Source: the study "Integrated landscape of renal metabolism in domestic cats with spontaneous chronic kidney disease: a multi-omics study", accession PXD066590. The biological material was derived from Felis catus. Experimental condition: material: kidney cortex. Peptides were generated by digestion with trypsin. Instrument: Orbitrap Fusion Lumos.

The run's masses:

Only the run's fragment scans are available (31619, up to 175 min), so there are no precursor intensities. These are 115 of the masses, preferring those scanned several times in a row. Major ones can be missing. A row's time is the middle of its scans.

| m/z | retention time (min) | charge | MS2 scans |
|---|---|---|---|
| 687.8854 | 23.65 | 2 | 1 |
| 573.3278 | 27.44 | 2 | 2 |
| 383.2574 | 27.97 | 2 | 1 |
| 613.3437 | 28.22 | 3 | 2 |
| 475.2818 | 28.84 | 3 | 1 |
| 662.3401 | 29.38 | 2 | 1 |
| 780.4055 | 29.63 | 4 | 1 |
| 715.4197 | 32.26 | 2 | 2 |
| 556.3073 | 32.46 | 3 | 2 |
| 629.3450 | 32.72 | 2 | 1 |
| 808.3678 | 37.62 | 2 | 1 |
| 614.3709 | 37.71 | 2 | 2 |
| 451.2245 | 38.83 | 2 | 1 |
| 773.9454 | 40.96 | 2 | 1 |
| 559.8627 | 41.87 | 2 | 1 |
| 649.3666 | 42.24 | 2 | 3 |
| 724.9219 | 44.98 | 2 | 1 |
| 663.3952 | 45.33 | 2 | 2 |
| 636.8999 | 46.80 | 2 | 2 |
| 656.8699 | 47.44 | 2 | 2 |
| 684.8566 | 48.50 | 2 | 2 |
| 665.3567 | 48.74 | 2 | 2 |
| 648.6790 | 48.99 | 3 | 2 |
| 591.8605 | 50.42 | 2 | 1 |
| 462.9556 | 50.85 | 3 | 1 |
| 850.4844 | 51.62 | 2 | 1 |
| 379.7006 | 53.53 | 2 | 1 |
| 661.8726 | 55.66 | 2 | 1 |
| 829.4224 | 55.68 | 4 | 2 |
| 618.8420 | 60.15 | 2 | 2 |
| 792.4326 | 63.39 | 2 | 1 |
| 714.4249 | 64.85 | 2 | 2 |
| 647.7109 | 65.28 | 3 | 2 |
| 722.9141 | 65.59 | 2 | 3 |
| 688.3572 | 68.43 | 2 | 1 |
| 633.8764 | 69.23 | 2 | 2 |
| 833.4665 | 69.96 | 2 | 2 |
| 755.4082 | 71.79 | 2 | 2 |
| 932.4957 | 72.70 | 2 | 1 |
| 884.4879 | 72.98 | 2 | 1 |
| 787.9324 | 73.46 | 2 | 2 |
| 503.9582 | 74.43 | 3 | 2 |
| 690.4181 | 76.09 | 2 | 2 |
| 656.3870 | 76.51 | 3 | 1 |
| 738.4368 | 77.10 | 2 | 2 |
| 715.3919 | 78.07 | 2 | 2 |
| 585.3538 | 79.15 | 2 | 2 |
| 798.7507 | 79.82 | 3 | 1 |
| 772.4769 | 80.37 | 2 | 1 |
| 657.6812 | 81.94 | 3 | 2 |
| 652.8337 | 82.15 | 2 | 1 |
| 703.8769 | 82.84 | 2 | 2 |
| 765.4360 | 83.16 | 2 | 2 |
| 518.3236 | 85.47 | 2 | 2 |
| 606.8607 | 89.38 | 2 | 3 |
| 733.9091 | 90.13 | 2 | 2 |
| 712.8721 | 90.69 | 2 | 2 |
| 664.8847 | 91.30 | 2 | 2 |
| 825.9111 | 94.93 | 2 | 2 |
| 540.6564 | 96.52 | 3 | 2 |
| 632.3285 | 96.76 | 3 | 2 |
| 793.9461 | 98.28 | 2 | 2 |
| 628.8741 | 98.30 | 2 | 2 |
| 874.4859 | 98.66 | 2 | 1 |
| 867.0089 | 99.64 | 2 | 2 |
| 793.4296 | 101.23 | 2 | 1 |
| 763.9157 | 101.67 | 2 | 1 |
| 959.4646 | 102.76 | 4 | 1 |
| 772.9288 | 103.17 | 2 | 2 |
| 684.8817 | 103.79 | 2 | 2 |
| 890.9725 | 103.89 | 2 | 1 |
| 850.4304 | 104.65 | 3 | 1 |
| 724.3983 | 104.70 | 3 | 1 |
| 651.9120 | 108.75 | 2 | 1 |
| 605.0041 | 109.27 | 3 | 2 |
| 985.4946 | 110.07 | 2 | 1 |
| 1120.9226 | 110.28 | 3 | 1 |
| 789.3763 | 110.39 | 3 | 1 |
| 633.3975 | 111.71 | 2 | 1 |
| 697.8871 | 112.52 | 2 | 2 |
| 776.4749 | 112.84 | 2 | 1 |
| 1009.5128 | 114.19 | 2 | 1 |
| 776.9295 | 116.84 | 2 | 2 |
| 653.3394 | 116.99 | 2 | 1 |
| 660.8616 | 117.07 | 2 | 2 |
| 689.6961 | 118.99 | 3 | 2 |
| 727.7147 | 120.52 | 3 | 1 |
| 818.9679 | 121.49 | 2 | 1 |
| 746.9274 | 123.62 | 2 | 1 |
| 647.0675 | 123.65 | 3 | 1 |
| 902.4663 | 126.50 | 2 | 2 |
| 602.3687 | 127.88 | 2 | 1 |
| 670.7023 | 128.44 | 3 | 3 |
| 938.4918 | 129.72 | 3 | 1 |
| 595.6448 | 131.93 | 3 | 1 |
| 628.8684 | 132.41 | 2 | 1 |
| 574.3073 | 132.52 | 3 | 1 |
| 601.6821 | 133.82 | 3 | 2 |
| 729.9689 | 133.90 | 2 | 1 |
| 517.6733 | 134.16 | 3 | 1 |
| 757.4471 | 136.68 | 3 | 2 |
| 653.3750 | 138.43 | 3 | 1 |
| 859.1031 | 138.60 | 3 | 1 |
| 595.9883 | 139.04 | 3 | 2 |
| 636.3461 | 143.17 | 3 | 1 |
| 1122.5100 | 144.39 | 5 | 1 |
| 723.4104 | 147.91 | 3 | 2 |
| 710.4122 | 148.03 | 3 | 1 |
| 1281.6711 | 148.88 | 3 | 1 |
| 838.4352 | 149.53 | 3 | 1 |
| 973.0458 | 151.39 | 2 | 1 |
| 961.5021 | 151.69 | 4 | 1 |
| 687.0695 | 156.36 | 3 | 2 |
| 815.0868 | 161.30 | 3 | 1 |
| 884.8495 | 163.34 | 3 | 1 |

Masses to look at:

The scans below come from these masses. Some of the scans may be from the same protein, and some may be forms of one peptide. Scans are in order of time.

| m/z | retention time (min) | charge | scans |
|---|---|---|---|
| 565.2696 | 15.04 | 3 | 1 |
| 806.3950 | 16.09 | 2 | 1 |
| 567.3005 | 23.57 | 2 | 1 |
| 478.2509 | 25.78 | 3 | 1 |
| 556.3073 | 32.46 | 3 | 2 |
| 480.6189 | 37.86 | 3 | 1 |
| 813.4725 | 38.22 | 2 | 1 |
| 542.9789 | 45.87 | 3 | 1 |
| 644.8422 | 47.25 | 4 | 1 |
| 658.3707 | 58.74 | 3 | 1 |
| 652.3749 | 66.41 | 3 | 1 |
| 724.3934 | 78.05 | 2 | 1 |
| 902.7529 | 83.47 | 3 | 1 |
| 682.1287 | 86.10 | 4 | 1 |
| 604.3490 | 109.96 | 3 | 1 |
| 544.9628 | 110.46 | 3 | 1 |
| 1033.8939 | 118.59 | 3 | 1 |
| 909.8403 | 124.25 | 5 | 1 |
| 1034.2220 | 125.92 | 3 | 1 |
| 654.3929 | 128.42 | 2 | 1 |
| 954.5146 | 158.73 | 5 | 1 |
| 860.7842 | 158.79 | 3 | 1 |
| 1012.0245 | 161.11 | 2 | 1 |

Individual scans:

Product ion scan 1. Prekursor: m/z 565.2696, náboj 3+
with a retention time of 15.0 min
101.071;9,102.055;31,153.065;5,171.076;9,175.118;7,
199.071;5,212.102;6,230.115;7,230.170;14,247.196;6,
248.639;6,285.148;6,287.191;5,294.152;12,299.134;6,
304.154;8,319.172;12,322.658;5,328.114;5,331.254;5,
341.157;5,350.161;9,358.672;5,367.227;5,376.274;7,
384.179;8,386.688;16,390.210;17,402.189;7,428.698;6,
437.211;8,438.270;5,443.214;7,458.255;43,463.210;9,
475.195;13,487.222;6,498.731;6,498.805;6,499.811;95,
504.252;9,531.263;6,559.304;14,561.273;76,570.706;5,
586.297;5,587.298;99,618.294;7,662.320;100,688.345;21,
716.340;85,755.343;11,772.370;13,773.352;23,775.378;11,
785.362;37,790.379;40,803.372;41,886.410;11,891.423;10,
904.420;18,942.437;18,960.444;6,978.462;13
Potential peptides:
* [TMT6plex]-GGNEESTQTGNAGSR	99%
Assigned peaks: y1 at 175.118, y3 at 319.172, y4 at 390.210, y5 at 504.252, y6 at 561.273, y7 at 662.320, y8 at 790.379, y9 at 891.423, y10 at 978.462, b1 at 287.191, b3 at 458.255, b4 at 587.298, b5 at 716.340, b6 at 803.372, b7 at 904.420, y5-NH3 at 487.222, y7-H2O(2+) at 322.658, y8-H2O at 772.370, y8-NH3 at 773.352, y8-H2O(2+) at 386.688, y9-H2O(2+) at 437.211, y10-H2O at 960.444, b6-H2O at 785.362, b7-H2O at 886.410, a4 at 559.304, a5 at 688.345, a6 at 775.378, int. TQ-H2O at 212.102, int. TQ at 230.115, imm. Q at 101.071, imm. E at 102.055, cleaved tag at 230.170

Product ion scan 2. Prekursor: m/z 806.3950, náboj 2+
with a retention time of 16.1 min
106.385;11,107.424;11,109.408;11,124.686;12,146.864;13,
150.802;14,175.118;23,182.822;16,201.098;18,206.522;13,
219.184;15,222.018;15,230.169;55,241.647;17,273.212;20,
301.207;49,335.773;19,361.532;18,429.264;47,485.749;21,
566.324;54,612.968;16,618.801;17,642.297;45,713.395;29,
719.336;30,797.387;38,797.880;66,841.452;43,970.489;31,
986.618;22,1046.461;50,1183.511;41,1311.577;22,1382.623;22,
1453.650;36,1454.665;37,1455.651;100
Potential peptides:
* [TMT6plex]-AQHFQEHENSR	99%
Assigned peaks: y1 at 175.118, y5 at 642.297, y8 at 1046.461, y9 at 1183.511, y10 at 1311.577, b1 at 301.207, b2 at 429.264, b3 at 566.324, b4 at 713.395, b5 at 841.452, b6 at 970.489, b6(2+) at 485.749, b8(2+) at 618.801, b10(2+) at 719.336, a1 at 273.212, p-H2O(2+) at 797.387, p-NH3(2+) at 797.880, cleaved tag at 230.169

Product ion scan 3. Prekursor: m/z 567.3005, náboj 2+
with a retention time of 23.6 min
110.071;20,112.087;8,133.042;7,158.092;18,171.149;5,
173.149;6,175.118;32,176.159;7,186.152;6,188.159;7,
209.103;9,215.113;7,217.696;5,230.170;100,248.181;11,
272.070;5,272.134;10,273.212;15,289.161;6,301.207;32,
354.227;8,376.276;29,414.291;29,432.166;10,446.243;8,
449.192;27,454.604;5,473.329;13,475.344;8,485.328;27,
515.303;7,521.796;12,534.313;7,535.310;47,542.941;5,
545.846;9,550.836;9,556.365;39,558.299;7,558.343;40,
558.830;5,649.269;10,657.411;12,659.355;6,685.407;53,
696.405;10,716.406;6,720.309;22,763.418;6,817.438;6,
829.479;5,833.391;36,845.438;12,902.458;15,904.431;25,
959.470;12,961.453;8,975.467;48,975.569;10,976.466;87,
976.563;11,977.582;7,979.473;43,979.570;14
Potential peptides:
* [TMT6plex]-ALAAEC[Carbamidomethyl]GGR	99%
Assigned peaks: y1 at 175.118, y3 at 289.161, y4 at 449.192, y6 at 649.269, y7 at 720.309, y8 at 833.391, b1 at 301.207, b2 at 414.291, b3 at 485.328, b4 at 556.365, b5 at 685.407, b6 at 845.438, b7 at 902.458, y1-NH3 at 158.092, y2-NH3 at 215.113, y3-NH3 at 272.134, y4-NH3 at 432.166, a1 at 273.212, a5 at 657.411, a6 at 817.438, p-H2O(2+) at 558.299, imm. R-NH3 at 112.087, imm. C(cam) at 133.042, cleaved tag at 230.170

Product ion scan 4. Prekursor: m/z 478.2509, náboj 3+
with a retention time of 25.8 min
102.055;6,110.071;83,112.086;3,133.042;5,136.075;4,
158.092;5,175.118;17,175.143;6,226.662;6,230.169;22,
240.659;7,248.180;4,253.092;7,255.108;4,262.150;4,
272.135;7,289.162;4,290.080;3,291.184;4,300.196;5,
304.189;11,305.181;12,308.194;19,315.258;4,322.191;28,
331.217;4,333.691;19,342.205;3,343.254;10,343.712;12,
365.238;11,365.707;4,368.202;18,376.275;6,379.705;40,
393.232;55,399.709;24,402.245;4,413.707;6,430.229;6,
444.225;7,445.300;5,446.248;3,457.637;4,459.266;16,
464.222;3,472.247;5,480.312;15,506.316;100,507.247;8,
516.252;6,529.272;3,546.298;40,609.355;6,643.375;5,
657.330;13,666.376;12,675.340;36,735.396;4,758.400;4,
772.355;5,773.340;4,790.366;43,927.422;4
Potential peptides:
* [TMT6plex]-YLHDESGLNR	99%
Assigned peaks: y1 at 175.118, y2 at 289.162, y3 at 402.245, y4 at 459.266, y5 at 546.298, y6 at 675.340, y7 at 790.366, y8 at 927.422, b1 at 393.232, b2 at 506.316, b3 at 643.375, b3(2+) at 322.191, b4 at 758.400, b4(2+) at 379.705, b5(2+) at 444.225, b7(2+) at 516.252, y1-NH3 at 158.092, y2-NH3 at 272.135, y5-NH3 at 529.272, y6-H2O at 657.330, y7-H2O at 772.355, y7-NH3 at 773.340, b7-H2O(2+) at 507.247, a1 at 365.238, p-H2O(3+) at 472.247, int. HD at 253.092, imm. E at 102.055, imm. H at 110.071, imm. R-NH3 at 112.086, imm. Y at 136.075, cleaved tag at 230.169

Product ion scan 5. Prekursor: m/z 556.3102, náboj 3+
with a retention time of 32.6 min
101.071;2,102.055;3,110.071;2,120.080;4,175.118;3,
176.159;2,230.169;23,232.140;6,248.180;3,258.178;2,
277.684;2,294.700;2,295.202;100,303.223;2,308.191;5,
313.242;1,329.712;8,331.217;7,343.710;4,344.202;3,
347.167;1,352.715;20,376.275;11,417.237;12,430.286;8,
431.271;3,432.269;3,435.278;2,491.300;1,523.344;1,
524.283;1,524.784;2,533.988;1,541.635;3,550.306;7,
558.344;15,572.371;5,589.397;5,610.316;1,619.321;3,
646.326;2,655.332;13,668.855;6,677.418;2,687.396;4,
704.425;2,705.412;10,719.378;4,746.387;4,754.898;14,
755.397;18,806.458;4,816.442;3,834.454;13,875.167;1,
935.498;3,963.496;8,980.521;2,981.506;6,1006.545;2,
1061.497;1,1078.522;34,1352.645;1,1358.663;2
Potential peptides:
* [TMT6plex]-TVQFEEN[Deamidated]GRK[TMT6plex]	99%
Assigned peaks: y1 at 376.275, y3 at 589.397, y3(2+) at 295.202, y4 at 704.425, y4(2+) at 352.715, y5(2+) at 417.237, y8(2+) at 619.321, y9(2+) at 668.855, b1 at 331.217, b2 at 430.286, b3 at 558.344, b4 at 705.412, b5 at 834.454, b6 at 963.496, b7 at 1078.522, b9(2+) at 646.326, y2-NH3(2+) at 258.178, y3-NH3 at 572.371, y4-NH3(2+) at 344.202, y8-H2O(2+) at 610.316, b4-H2O at 687.396, b5-H2O at 816.442, b7-NH3 at 1061.497, a1 at 303.223, a4 at 677.418, a5 at 806.458, a6 at 935.498, p-H2O(3+) at 550.306, imm. Q at 101.071, imm. E at 102.055, imm. F at 120.080, cleaved tag at 230.169

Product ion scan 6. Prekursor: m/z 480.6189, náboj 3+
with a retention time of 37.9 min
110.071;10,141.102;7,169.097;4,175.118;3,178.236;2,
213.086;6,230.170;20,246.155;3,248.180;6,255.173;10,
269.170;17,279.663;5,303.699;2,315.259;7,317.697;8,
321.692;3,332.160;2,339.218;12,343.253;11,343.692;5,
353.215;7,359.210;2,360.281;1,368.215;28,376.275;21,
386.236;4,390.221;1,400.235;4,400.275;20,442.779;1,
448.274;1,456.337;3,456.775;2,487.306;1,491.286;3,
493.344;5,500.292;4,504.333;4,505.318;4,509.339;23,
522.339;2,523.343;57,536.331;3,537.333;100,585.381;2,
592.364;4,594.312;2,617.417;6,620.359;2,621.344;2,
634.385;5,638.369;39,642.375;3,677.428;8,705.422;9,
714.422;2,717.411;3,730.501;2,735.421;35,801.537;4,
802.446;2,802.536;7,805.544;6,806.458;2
Potential peptides:
* [TMT6plex]-IGHPAPN[Deamidated]FK[TMT6plex]	99%
Assigned peaks: y1 at 376.275, y2 at 523.343, y3 at 638.369, y4 at 735.421, y4(2+) at 368.215, y5 at 806.458, b1 at 343.253, b2 at 400.275, b3 at 537.333, b3(2+) at 269.170, b4 at 634.385, b4(2+) at 317.697, b5 at 705.422, b5(2+) at 353.215, y3-H2O at 620.359, y3-NH3 at 621.344, y4-H2O at 717.411, a1 at 315.259, a3 at 509.339, a5 at 677.428, int. PA-CO at 141.102, int. PA at 169.097, int. PN[Deamidated] at 213.086, imm. H at 110.071, cleaved tag at 230.170

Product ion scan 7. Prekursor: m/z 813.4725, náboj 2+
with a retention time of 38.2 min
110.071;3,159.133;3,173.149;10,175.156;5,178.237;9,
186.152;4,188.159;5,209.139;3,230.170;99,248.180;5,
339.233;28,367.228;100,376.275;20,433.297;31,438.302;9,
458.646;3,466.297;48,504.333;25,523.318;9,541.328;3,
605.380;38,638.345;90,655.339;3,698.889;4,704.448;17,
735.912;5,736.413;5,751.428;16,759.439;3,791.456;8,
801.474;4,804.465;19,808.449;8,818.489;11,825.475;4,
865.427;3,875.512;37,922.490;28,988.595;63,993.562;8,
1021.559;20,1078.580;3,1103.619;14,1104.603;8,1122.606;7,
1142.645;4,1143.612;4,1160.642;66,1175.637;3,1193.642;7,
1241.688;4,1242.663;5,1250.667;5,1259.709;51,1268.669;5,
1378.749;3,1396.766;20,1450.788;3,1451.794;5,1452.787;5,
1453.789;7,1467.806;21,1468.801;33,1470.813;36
Potential peptides:
* [TMT6plex]-HVGDLGNVTAGK[TMT6plex]	99%
Assigned peaks: y1 at 376.275, y2 at 433.297, y3 at 504.333, y4 at 605.380, y5 at 704.448, y6 at 818.489, y7 at 875.512, y8 at 988.595, y9 at 1103.619, y10 at 1160.642, y11 at 1259.709, b1 at 367.228, b2 at 466.297, b3 at 523.318, b4 at 638.345, b5 at 751.428, b6 at 808.449, b7 at 922.490, b8 at 1021.559, b9 at 1122.606, b10 at 1193.642, b11 at 1250.667, y10-NH3 at 1143.612, b9-H2O at 1104.603, b10-H2O at 1175.637, a1 at 339.233, a2 at 438.302, a8 at 993.562, p-H2O(2+) at 804.465, imm. H at 110.071, cleaved tag at 230.170

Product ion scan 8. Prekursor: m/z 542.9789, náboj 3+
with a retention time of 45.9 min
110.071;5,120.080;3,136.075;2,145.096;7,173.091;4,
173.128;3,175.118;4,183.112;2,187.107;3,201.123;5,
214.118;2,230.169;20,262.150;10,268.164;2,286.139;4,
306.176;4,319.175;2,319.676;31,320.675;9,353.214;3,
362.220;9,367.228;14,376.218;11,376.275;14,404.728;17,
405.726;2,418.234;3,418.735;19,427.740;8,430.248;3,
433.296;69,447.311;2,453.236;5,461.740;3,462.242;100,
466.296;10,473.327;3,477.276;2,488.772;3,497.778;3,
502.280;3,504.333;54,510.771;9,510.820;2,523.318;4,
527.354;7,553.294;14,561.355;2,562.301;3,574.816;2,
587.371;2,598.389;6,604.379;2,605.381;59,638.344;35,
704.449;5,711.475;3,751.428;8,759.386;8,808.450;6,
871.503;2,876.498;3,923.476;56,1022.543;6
Against scan 7, the neutral mass is about 0.98 Da heavier. The peaks in common include that scan's b4, b5, b6, y1, y2, y3, y4 and y5. Shifted by that mass: scan 7's b7 to 923.476, b8 to 1022.543, y7 to 876.498.
Potential peptides:
* [TMT6plex]-HVGDLGN[Deamidated]VTAGK[TMT6plex]	99%
Assigned peaks: y1 at 376.275, y2 at 433.296, y3 at 504.333, y4 at 605.381, y5 at 704.449, y7 at 876.498, b1 at 367.228, b2 at 466.296, b3 at 523.318, b4 at 638.344, b4(2+) at 319.676, b5 at 751.428, b5(2+) at 376.218, b6 at 808.450, b6(2+) at 404.728, b7 at 923.476, b7(2+) at 462.242, b8 at 1022.543, b9(2+) at 562.301, y4-H2O at 587.371, b7-H2O(2+) at 453.236, b9-H2O(2+) at 553.294, int. TA-CO at 145.096, int. TA at 173.091, int. VT-CO at 173.128, int. VT-H2O at 183.112, int. VT at 201.123, int. GDL at 286.139, imm. H at 110.071, cleaved tag at 230.169

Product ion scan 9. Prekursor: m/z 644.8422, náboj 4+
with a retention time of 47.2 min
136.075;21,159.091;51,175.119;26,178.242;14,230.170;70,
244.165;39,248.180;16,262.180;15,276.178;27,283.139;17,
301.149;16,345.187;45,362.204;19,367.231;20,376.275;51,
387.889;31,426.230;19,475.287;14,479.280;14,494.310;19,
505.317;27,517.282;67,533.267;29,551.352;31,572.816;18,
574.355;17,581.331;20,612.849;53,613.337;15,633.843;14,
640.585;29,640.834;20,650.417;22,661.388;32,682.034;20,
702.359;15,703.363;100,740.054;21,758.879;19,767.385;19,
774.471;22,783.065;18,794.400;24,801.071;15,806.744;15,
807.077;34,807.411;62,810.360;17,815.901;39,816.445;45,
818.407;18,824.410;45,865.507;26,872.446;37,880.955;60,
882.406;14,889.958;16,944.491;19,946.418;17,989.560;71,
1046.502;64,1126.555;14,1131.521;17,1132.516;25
Potential peptides:
* [TMT6plex]-ESAWILNQEDK[TMT6plex]DRPSSSR	99%
Assigned peaks: y1 at 175.119, y5 at 533.267, y6(2+) at 345.187, y8(2+) at 581.331, y8(3+) at 387.889, y9(3+) at 426.230, y11(2+) at 767.385, y12(2+) at 824.410, y13(2+) at 880.955, y17(3+) at 740.054, b3 at 517.282, b4 at 703.363, b5 at 816.445, b12(2+) at 944.491, b13(3+) at 682.034, y8-NH3(2+) at 572.816, y11-NH3(2+) at 758.879, y12-NH3(2+) at 815.901, y13-NH3(2+) at 872.446, p-NH3(4+) at 640.585, imm. W at 159.091, cleaved tag at 230.170, p-NH3(4+) iso1 at 640.834

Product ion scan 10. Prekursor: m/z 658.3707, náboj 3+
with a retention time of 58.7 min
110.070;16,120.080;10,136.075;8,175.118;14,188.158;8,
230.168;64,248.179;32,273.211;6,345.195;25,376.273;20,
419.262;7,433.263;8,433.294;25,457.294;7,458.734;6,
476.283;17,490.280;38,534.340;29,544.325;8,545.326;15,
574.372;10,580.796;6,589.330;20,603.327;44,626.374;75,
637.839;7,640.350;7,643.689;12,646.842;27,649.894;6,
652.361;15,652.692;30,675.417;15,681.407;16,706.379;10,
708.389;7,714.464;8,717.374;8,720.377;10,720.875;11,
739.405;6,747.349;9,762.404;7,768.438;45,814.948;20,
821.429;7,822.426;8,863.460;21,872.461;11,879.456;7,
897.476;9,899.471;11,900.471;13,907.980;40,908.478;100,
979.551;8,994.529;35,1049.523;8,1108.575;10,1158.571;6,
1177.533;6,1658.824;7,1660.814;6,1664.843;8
Potential peptides:
* [TMT6plex]-DYK[TMT6plex]NPESFTGK[TMT6plex]	99%
Assigned peaks: y1 at 376.273, y2 at 433.294, y3 at 534.340, y4 at 681.407, y5 at 768.438, y6 at 897.476, y7 at 994.529, y8 at 1108.575, y10(2+) at 814.948, b1 at 345.195, b3(2+) at 433.263, b4 at 979.551, b4(2+) at 490.280, b6(2+) at 603.327, b7(2+) at 646.842, b8(2+) at 720.377, b7-H2O(2+) at 637.839, p-H2O(3+) at 652.361, p-NH3(3+) at 652.692, imm. F at 120.080, imm. Y at 136.075, cleaved tag at 230.168, b8(2+) iso1 at 720.875

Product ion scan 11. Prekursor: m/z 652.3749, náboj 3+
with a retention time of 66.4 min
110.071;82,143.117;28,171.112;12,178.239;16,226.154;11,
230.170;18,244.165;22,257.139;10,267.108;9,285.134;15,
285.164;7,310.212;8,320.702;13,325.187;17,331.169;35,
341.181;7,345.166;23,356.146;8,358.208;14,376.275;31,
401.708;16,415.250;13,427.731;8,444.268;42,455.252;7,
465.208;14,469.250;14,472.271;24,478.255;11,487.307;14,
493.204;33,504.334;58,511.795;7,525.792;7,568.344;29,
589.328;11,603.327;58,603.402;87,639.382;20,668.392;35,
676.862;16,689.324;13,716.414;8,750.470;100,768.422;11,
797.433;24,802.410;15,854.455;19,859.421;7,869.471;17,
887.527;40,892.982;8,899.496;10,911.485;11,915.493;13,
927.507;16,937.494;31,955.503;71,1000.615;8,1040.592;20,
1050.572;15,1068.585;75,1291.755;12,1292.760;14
Potential peptides:
* [TMT6plex]-GQGPVEGTIHFVQK[TMT6plex]	99%
Assigned peaks: y1 at 376.275, y2 at 504.334, y3 at 603.402, y4 at 750.470, y5 at 887.527, y5(2+) at 444.268, y6 at 1000.615, b2 at 415.250, b3 at 472.271, b5 at 668.392, b6 at 797.433, b7 at 854.455, b8 at 955.503, b9 at 1068.585, b10(2+) at 603.327, b11(2+) at 676.862, y2-NH3 at 487.307, b8-H2O at 937.494, b9-H2O at 1050.572, a8 at 927.507, a9 at 1040.592, int. HF-CO at 257.139, int. HF at 285.134, imm. H at 110.071, cleaved tag at 230.170

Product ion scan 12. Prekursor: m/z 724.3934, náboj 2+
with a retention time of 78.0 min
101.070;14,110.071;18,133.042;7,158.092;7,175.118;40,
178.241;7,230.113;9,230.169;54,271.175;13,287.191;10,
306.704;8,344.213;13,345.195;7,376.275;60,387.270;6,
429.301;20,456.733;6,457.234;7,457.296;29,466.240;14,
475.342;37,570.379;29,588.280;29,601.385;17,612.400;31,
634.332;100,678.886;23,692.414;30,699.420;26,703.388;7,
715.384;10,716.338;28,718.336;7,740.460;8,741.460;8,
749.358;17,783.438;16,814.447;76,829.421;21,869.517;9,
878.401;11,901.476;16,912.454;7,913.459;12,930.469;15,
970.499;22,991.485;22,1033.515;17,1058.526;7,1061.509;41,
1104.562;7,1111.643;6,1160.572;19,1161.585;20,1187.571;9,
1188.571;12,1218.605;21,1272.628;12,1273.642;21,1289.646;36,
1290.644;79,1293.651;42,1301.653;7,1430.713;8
Potential peptides:
* [TMT6plex]-GGIIEDSC[Carbamidomethyl]VLR	99%
Assigned peaks: y1 at 175.118, y3 at 387.270, y5 at 634.332, y6 at 749.358, y7 at 878.401, y8 at 991.485, y9 at 1104.562, y10 at 1161.585, b1 at 287.191, b2 at 344.213, b3 at 457.296, b4 at 570.379, b5 at 699.420, b6 at 814.447, b7 at 901.476, b8 at 1061.509, b9 at 1160.572, y1-NH3 at 158.092, y2-NH3 at 271.175, a3 at 429.301, a8 at 1033.515, p-H2O(2+) at 715.384, imm. C(cam) at 133.042, cleaved tag at 230.169

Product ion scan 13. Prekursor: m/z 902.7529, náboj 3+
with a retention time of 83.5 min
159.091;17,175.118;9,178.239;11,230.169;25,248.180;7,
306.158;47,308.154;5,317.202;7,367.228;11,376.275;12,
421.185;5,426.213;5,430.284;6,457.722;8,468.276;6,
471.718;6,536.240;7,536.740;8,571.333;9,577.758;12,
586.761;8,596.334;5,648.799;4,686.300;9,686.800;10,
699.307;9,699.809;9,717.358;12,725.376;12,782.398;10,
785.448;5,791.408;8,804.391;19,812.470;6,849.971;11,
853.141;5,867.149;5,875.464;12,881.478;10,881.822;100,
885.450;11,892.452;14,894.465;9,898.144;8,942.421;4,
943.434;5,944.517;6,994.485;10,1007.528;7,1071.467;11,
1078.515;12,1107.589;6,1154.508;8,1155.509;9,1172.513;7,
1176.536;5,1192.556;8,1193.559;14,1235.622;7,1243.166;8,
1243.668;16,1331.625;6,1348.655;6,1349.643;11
Potential peptides:
* [TMT6plex]-HTQEGC[Carbamidomethyl]ETWGVNGETGTLVDMR	99%
Assigned peaks: y1 at 175.118, y2 at 306.158, y3 at 421.185, y7 at 791.408, y8 at 892.452, y10 at 1078.515, y11 at 1192.556, y13 at 1348.655, b1 at 367.228, b2 at 468.276, b3 at 596.334, b4 at 725.376, b5 at 782.398, b6 at 942.421, b6(2+) at 471.718, b7 at 1071.467, b7(2+) at 536.240, b8 at 1172.513, b8(2+) at 586.761, y6-NH3 at 717.358, y13-NH3 at 1331.625, b8-H2O at 1154.508, b8-H2O(2+) at 577.758, b10-H2O(2+) at 699.307, imm. W at 159.091, cleaved tag at 230.169, b7(2+) iso1 at 536.740, b10-H2O(2+) iso1 at 699.809, b8-H2O iso1 at 1155.509

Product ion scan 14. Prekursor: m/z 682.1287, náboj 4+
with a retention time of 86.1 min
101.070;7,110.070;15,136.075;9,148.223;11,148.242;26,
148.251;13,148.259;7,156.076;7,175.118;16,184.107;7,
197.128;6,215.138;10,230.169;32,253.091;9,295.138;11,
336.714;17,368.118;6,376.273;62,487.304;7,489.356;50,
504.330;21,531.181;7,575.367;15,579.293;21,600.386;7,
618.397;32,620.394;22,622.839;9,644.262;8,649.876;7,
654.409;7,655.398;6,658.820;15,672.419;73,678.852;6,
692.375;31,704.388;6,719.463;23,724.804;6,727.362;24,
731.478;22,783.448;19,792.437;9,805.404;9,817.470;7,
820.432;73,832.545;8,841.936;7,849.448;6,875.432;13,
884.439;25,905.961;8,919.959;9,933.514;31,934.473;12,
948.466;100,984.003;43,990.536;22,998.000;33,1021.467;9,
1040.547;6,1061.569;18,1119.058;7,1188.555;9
Potential peptides:
* IVSRPEELREEDVGTGAGVLEIK[TMT6plex]	90%
Assigned peaks: y1 at 376.273, y2 at 489.356, y3 at 618.397, y4 at 731.478, b12(2+) at 727.362, b14(2+) at 805.404, b16(2+) at 884.439, b17(2+) at 919.959, b18(2+) at 948.466, b19(2+) at 998.000, b21(2+) at 1119.058, y3-H2O at 600.386, b16-H2O(2+) at 875.432, cleaved tag at 230.169

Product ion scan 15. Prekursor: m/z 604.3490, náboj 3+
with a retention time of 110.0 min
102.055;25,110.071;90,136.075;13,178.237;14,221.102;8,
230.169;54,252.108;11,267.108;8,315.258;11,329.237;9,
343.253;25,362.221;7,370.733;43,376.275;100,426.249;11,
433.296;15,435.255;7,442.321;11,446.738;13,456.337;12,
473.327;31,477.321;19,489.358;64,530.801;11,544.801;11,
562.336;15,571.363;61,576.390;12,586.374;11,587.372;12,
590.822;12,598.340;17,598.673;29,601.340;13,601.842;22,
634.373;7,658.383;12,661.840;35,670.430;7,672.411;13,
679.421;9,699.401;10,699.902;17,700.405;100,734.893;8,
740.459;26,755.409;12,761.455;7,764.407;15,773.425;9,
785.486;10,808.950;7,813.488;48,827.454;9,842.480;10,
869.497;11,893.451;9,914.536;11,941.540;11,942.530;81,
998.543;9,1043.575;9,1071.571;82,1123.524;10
Potential peptides:
* [TMT6plex]-ILDEIEEHNIK[TMT6plex]	99%
Assigned peaks: y1 at 376.275, y2 at 489.358, y4 at 740.459, y4(2+) at 370.733, y5 at 869.497, y5(2+) at 435.255, y6 at 998.543, y10(2+) at 734.893, b1 at 343.253, b2 at 456.337, b3 at 571.363, b4 at 700.405, b5 at 813.488, b6 at 942.530, b7 at 1071.571, b9(2+) at 661.840, y3-NH3 at 586.374, y4-NH3(2+) at 362.221, y5-H2O(2+) at 426.249, a1 at 315.258, a4 at 672.411, a6 at 914.536, a7 at 1043.575, p-H2O(3+) at 598.340, p-NH3(3+) at 598.673, int. HN at 252.108, int. EH at 267.108, imm. E at 102.055, imm. H at 110.071, cleaved tag at 230.169

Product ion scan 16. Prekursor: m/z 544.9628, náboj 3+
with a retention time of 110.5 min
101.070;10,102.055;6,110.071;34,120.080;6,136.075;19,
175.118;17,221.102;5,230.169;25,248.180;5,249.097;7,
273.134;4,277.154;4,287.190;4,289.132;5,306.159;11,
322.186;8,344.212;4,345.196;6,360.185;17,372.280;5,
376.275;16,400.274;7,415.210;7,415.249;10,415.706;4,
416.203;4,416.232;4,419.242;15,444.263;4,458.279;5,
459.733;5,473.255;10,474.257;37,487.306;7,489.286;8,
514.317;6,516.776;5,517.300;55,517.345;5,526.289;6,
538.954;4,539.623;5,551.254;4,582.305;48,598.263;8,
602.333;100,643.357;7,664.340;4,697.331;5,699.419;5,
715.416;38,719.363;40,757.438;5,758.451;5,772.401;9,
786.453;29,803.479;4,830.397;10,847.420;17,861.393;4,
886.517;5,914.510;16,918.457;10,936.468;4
Potential peptides:
* [TMT6plex]-GISDLAQHYLMR	99%
Assigned peaks: y1 at 175.118, y2 at 306.159, y3 at 419.242, y4 at 582.305, y5 at 719.363, y5(2+) at 360.185, y6 at 847.420, y7 at 918.457, y7(2+) at 459.733, b1 at 287.190, b2 at 400.274, b3 at 487.306, b4 at 602.333, b5 at 715.416, b6 at 786.453, b7 at 914.510, b8(2+) at 526.289, y2-NH3 at 289.132, y6-NH3 at 830.397, a2 at 372.280, a7 at 886.517, p-H2O(3+) at 538.954, int. YL at 277.154, imm. Q at 101.070, imm. H at 110.071, imm. Y at 136.075, cleaved tag at 230.169

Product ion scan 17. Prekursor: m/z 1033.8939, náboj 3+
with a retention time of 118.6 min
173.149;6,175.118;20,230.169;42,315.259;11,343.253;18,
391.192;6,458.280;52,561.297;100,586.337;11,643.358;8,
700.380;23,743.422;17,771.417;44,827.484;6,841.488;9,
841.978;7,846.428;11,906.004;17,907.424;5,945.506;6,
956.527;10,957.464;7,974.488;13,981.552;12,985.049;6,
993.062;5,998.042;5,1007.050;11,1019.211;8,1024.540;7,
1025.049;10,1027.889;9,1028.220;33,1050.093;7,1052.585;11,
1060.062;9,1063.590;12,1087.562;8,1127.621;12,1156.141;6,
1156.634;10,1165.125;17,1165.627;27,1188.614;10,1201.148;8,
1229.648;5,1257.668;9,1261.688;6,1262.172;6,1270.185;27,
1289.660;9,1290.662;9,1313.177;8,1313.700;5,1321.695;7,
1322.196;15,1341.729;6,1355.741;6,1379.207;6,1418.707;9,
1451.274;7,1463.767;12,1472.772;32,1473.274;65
Potential peptides:
* [TMT6plex]-LDQGGAPLAGTNK[TMT6plex]ETTIQGLDGLSER	99%
Assigned peaks: y1 at 175.118, y3 at 391.192, y5 at 561.297, y8 at 846.428, y9 at 974.488, y10 at 1087.562, y11 at 1188.614, y12 at 1289.660, y13 at 1418.707, y15(2+) at 945.506, y17(2+) at 1024.540, y18(2+) at 1060.062, y20(2+) at 1165.125, y23(2+) at 1257.668, y24(2+) at 1321.695, y25(2+) at 1379.207, b1 at 343.253, b2 at 458.280, b3 at 586.337, b4 at 643.358, b5 at 700.380, b6 at 771.417, b8 at 981.552, b9 at 1052.585, b13(2+) at 841.488, b14(2+) at 906.004, b15(2+) at 956.527, b16(2+) at 1007.050, b17(2+) at 1063.590, b18(2+) at 1127.621, b19(2+) at 1156.141, b21(2+) at 1270.185, y9-NH3 at 957.464, y24-NH3(2+) at 1313.177, b16-H2O(2+) at 998.042, a1 at 315.259, a6 at 743.422, p-H2O(3+) at 1027.889, p-NH3(3+) at 1028.220, cleaved tag at 230.169, y17(2+) iso1 at 1025.049, b19(2+) iso1 at 1156.634, y20(2+) iso1 at 1165.627, y12 iso1 at 1290.662, y24(2+) iso1 at 1322.196

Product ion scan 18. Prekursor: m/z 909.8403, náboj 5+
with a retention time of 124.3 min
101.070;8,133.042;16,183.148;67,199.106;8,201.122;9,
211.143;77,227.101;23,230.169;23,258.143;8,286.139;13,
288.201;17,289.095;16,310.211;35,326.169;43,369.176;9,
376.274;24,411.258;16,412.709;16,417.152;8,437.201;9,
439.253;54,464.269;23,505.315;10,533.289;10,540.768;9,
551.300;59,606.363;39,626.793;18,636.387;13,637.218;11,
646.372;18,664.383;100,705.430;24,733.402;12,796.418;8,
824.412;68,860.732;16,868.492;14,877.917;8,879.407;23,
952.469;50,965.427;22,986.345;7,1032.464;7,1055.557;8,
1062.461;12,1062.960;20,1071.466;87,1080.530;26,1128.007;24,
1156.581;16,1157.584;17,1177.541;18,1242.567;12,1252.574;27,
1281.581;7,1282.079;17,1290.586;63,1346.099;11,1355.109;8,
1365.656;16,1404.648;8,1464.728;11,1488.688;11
Potential peptides:
* [TMT6plex]-YASIC[Carbamidomethyl]QQNGLVPIVEPEVLPDGDHDM[Oxidation]EHC[Carbamidomethyl]QYVTEK[TMT6plex]	90%
Assigned peaks: y1 at 376.274, y2 at 505.315, y3 at 606.363, y4 at 705.430, y5 at 868.492, y7 at 1156.581, b2 at 464.269, b3 at 551.300, b4 at 664.383, b5 at 824.412, b6 at 952.469, b7 at 1080.530, b3-H2O at 533.289, b4-H2O at 646.372, b8-NH3 at 1177.541, a4 at 636.387, a5 at 796.418, int. LVP at 310.211, int. VEP at 326.169, int. C[Carbamidomethyl]QQ at 417.152, int. PIVE at 439.253, int. PDGDHD at 637.218, imm. Q at 101.070, imm. C(cam) at 133.042, cleaved tag at 230.169, y7 iso1 at 1157.584

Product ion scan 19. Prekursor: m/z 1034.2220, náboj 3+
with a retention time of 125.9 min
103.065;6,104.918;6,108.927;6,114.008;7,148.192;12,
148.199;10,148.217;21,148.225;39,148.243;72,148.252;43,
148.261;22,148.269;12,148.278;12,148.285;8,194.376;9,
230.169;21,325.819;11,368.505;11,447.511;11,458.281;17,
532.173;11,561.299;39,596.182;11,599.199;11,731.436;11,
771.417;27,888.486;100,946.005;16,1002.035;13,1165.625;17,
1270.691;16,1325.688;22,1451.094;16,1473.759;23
Relative to scan 17, the neutral mass is about 0.98 Da heavier. Shared peaks include scan 17's b2, b6 and y5. Shifted by that mass, divided by the ion's charge: scan 17's b21(2+) to 1270.691, y15(2+) to 946.005, y20(2+) to 1165.625.
Potential peptides:
* [TMT6plex]-LDQGGAPLAGTN[Deamidated]K[TMT6plex]ETTIQGLDGLSER	60%
Assigned peaks: y5 at 561.299, y14(2+) at 888.486, y15(2+) at 946.005, y20(2+) at 1165.625, b2 at 458.281, b6 at 771.417, b12 at 1325.688, b21(2+) at 1270.691, cleaved tag at 230.169

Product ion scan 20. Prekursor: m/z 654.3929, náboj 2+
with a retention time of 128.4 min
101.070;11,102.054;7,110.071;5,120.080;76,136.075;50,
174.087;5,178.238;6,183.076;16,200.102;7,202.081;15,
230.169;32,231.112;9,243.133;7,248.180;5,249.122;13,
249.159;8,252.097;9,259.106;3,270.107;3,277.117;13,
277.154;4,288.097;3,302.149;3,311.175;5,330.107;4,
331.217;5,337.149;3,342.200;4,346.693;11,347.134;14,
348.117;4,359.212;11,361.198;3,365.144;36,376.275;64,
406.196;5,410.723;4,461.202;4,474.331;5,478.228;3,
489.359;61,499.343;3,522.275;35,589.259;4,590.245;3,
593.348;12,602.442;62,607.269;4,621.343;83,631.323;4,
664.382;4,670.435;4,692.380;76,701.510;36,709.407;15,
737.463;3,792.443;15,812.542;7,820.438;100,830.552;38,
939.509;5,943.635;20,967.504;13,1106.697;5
Potential peptides: unknown

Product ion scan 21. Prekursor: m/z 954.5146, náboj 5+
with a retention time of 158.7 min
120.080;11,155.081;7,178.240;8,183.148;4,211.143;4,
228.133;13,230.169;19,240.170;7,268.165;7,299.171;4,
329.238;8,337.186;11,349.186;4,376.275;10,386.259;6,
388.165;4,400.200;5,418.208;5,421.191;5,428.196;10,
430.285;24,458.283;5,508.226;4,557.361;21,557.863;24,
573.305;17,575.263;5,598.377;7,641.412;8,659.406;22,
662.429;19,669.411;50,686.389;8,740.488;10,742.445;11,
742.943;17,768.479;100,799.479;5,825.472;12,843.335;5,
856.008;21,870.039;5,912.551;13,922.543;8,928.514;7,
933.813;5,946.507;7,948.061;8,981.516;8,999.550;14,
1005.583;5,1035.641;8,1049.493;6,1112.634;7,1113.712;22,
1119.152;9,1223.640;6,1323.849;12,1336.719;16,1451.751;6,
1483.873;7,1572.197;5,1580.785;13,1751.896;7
Potential peptides:
* [TMT6plex]-TVPAAVPGIC[Carbamidomethyl]FLSGGMSEEDATLNLNAINLC[Carbamidomethyl]PLPK[TMT6plex]PWK[TMT6plex]	90%
Assigned peaks: y1 at 376.275, y3 at 659.406, y5 at 1113.712, y5(2+) at 557.361, y7 at 1323.849, y7(2+) at 662.429, y8 at 1483.873, y8(2+) at 742.445, y10(2+) at 856.008, y11(2+) at 912.551, y12(2+) at 948.061, b2 at 430.285, b4 at 598.377, b5 at 669.411, b6 at 768.479, b9 at 1035.641, a5 at 641.412, a6 at 740.488, int. PG at 155.081, int. PL-CO at 183.148, int. PL at 211.143, int. LN at 228.133, int. VPA at 268.165, int. LNA at 299.171, int. NLC[Carbamidomethyl] at 388.165, int. IC[Carbamidomethyl]F at 421.191, int. PGIC[Carbamidomethyl] at 428.196, int. PGIC[Carbamidomethyl]F at 575.263, imm. F at 120.080, cleaved tag at 230.169, y5(2+) iso1 at 557.863, y8(2+) iso1 at 742.943
Looks chimeric with: [TMT6plex]-VEDIIEAINTFPYR [z=2] - b2 at 458.283, b3 at 573.305, b4 at 686.389, b5 at 799.479, b6 at 928.514, y8 at 981.516, b7 at 999.550, b8 at 1112.634, y10 at 1223.640, y11 at 1336.719, y12 at 1451.751, y13 at 1580.785

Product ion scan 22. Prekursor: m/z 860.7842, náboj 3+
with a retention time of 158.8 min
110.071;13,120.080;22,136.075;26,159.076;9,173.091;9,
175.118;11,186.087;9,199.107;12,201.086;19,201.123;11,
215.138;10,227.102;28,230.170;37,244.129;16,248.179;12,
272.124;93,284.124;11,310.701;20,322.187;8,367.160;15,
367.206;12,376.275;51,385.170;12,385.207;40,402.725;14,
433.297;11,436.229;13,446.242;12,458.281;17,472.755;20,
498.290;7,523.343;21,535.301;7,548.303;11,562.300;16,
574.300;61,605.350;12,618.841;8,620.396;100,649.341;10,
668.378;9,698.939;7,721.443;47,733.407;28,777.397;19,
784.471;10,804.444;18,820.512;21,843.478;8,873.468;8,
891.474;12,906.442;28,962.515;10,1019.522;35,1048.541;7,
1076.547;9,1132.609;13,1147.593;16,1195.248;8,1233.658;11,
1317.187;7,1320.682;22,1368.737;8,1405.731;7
Potential peptides:
* [TMT6plex]-EVFQASANALSTLLEQNVNFR	90%
Assigned peaks: y1 at 175.118, y2 at 322.187, y3 at 436.229, y4 at 535.301, y5 at 649.341, y6 at 777.397, y7 at 906.442, y8 at 1019.522, y9 at 1132.609, y10 at 1233.658, y11 at 1320.682, b2 at 458.281, b3 at 605.350, b4 at 733.407, b5 at 804.444, b6 at 891.474, b7 at 962.515, b8 at 1076.547, b9 at 1147.593, b6-H2O at 873.468, int. VFQA at 446.242, imm. F at 120.080, cleaved tag at 230.170

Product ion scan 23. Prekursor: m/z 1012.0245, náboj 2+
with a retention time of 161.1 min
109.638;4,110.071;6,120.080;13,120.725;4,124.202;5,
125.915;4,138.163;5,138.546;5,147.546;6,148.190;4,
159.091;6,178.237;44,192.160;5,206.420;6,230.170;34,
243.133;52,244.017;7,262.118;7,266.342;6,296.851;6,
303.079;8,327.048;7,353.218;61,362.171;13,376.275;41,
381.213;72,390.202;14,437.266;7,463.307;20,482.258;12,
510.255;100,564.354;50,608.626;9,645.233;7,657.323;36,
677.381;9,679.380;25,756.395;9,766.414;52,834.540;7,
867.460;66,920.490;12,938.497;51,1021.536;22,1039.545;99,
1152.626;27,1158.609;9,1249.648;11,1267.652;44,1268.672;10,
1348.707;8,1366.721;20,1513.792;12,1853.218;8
Potential peptides: unknown

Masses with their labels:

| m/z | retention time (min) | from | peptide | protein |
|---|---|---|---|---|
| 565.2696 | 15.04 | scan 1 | [TMT6plex]-GGNEESTQTGNAGSR | Superoxide dismutase [Cu-Zn] (A0ABI7XFM9) |
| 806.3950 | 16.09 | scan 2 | [TMT6plex]-AQHFQEHENSR | PCCA |
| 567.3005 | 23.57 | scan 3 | [TMT6plex]-ALAAEC[Carbamidomethyl]GGR | AIG1-type G domain-containing protein (A0ABI8AA77) |
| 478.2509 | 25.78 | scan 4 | [TMT6plex]-YLHDESGLNR | SEPTIN2 |
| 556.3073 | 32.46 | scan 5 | [TMT6plex]-TVQFEEN[Deamidated]GRK[TMT6plex] | CCT3 |
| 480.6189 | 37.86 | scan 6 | [TMT6plex]-IGHPAPN[Deamidated]FK[TMT6plex] | PRDX1 |
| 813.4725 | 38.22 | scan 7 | [TMT6plex]-HVGDLGNVTAGK[TMT6plex] | Superoxide dismutase [Cu-Zn] (A0ABI7XFM9) |
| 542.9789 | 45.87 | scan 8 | [TMT6plex]-HVGDLGN[Deamidated]VTAGK[TMT6plex] | Superoxide dismutase [Cu-Zn] (A0ABI7XFM9) |
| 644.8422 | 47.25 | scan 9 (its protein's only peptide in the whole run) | [TMT6plex]-ESAWILNQEDK[TMT6plex]DRPSSSR | MTPAP (rests on one peptide) |
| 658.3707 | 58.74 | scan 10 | [TMT6plex]-DYK[TMT6plex]NPESFTGK[TMT6plex] | FMO5 |
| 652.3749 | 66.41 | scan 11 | [TMT6plex]-GQGPVEGTIHFVQK[TMT6plex] | Superoxide dismutase [Cu-Zn] (A0ABI7XFM9) |
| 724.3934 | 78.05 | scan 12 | [TMT6plex]-GGIIEDSC[Carbamidomethyl]VLR | CCT3 |
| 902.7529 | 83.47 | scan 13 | [TMT6plex]-HTQEGC[Carbamidomethyl]ETWGVNGETGTLVDMR | CCT3 |
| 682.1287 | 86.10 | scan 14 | IVSRPEELREEDVGTGAGVLEIK[TMT6plex] | CCT3 |
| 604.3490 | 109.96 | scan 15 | [TMT6plex]-ILDEIEEHNIK[TMT6plex] | SEPTIN2 |
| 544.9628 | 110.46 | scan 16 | [TMT6plex]-GISDLAQHYLMR | CCT3 |
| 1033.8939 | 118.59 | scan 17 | [TMT6plex]-LDQGGAPLAGTNK[TMT6plex]ETTIQGLDGLSER | ALDOB |
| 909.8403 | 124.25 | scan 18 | [TMT6plex]-YASIC[Carbamidomethyl]QQNGLVPIVEPEVLPDGDHDM[Oxidation]EHC[Carbamidomethyl]QYVTEK[TMT6plex] | ALDOB |
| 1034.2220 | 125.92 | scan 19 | [TMT6plex]-LDQGGAPLAGTN[Deamidated]K[TMT6plex]ETTIQGLDGLSER (uncertain) | ALDOB, if the peptide is right |
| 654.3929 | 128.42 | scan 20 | unlabelled | - |
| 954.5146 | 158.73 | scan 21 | [TMT6plex]-TVPAAVPGIC[Carbamidomethyl]FLSGGMSEEDATLNLNAINLC[Carbamidomethyl]PLPK[TMT6plex]PWK[TMT6plex] | ALDOB |
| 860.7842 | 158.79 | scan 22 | [TMT6plex]-EVFQASANALSTLLEQNVNFR | LRRK2 |
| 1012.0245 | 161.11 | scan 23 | unlabelled | - |

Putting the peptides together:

- Scans 1, 7, 8 and 11: 3 peptides of Superoxide dismutase [Cu-Zn] (A0ABI7XFM9). These scans cover residues 11-24, 95-106 and 144-158 of its 168 residues.
- Scans 4 and 15: 2 peptides of Septin (SEPTIN2, A0ABI7XG04). These scans cover residues 172-181 and 242-252 of its 404 residues.
- Scans 5, 12, 13, 14 and 16: 5 peptides of T-complex protein 1 subunit gamma (CCT3, A0ABI7XF76). These scans cover residues 182-191, 206-216, 295-306, 331-353 and 470-491 of its 545 residues.
- Scans 17, 18 and 21: 3 peptides of Fructose-bisphosphate aldolase (ALDOB, A0ABI7WN22). These scans cover residues 137-162, 202-236 and 288-325 of its 392 residues. Scan 19 may belong here too.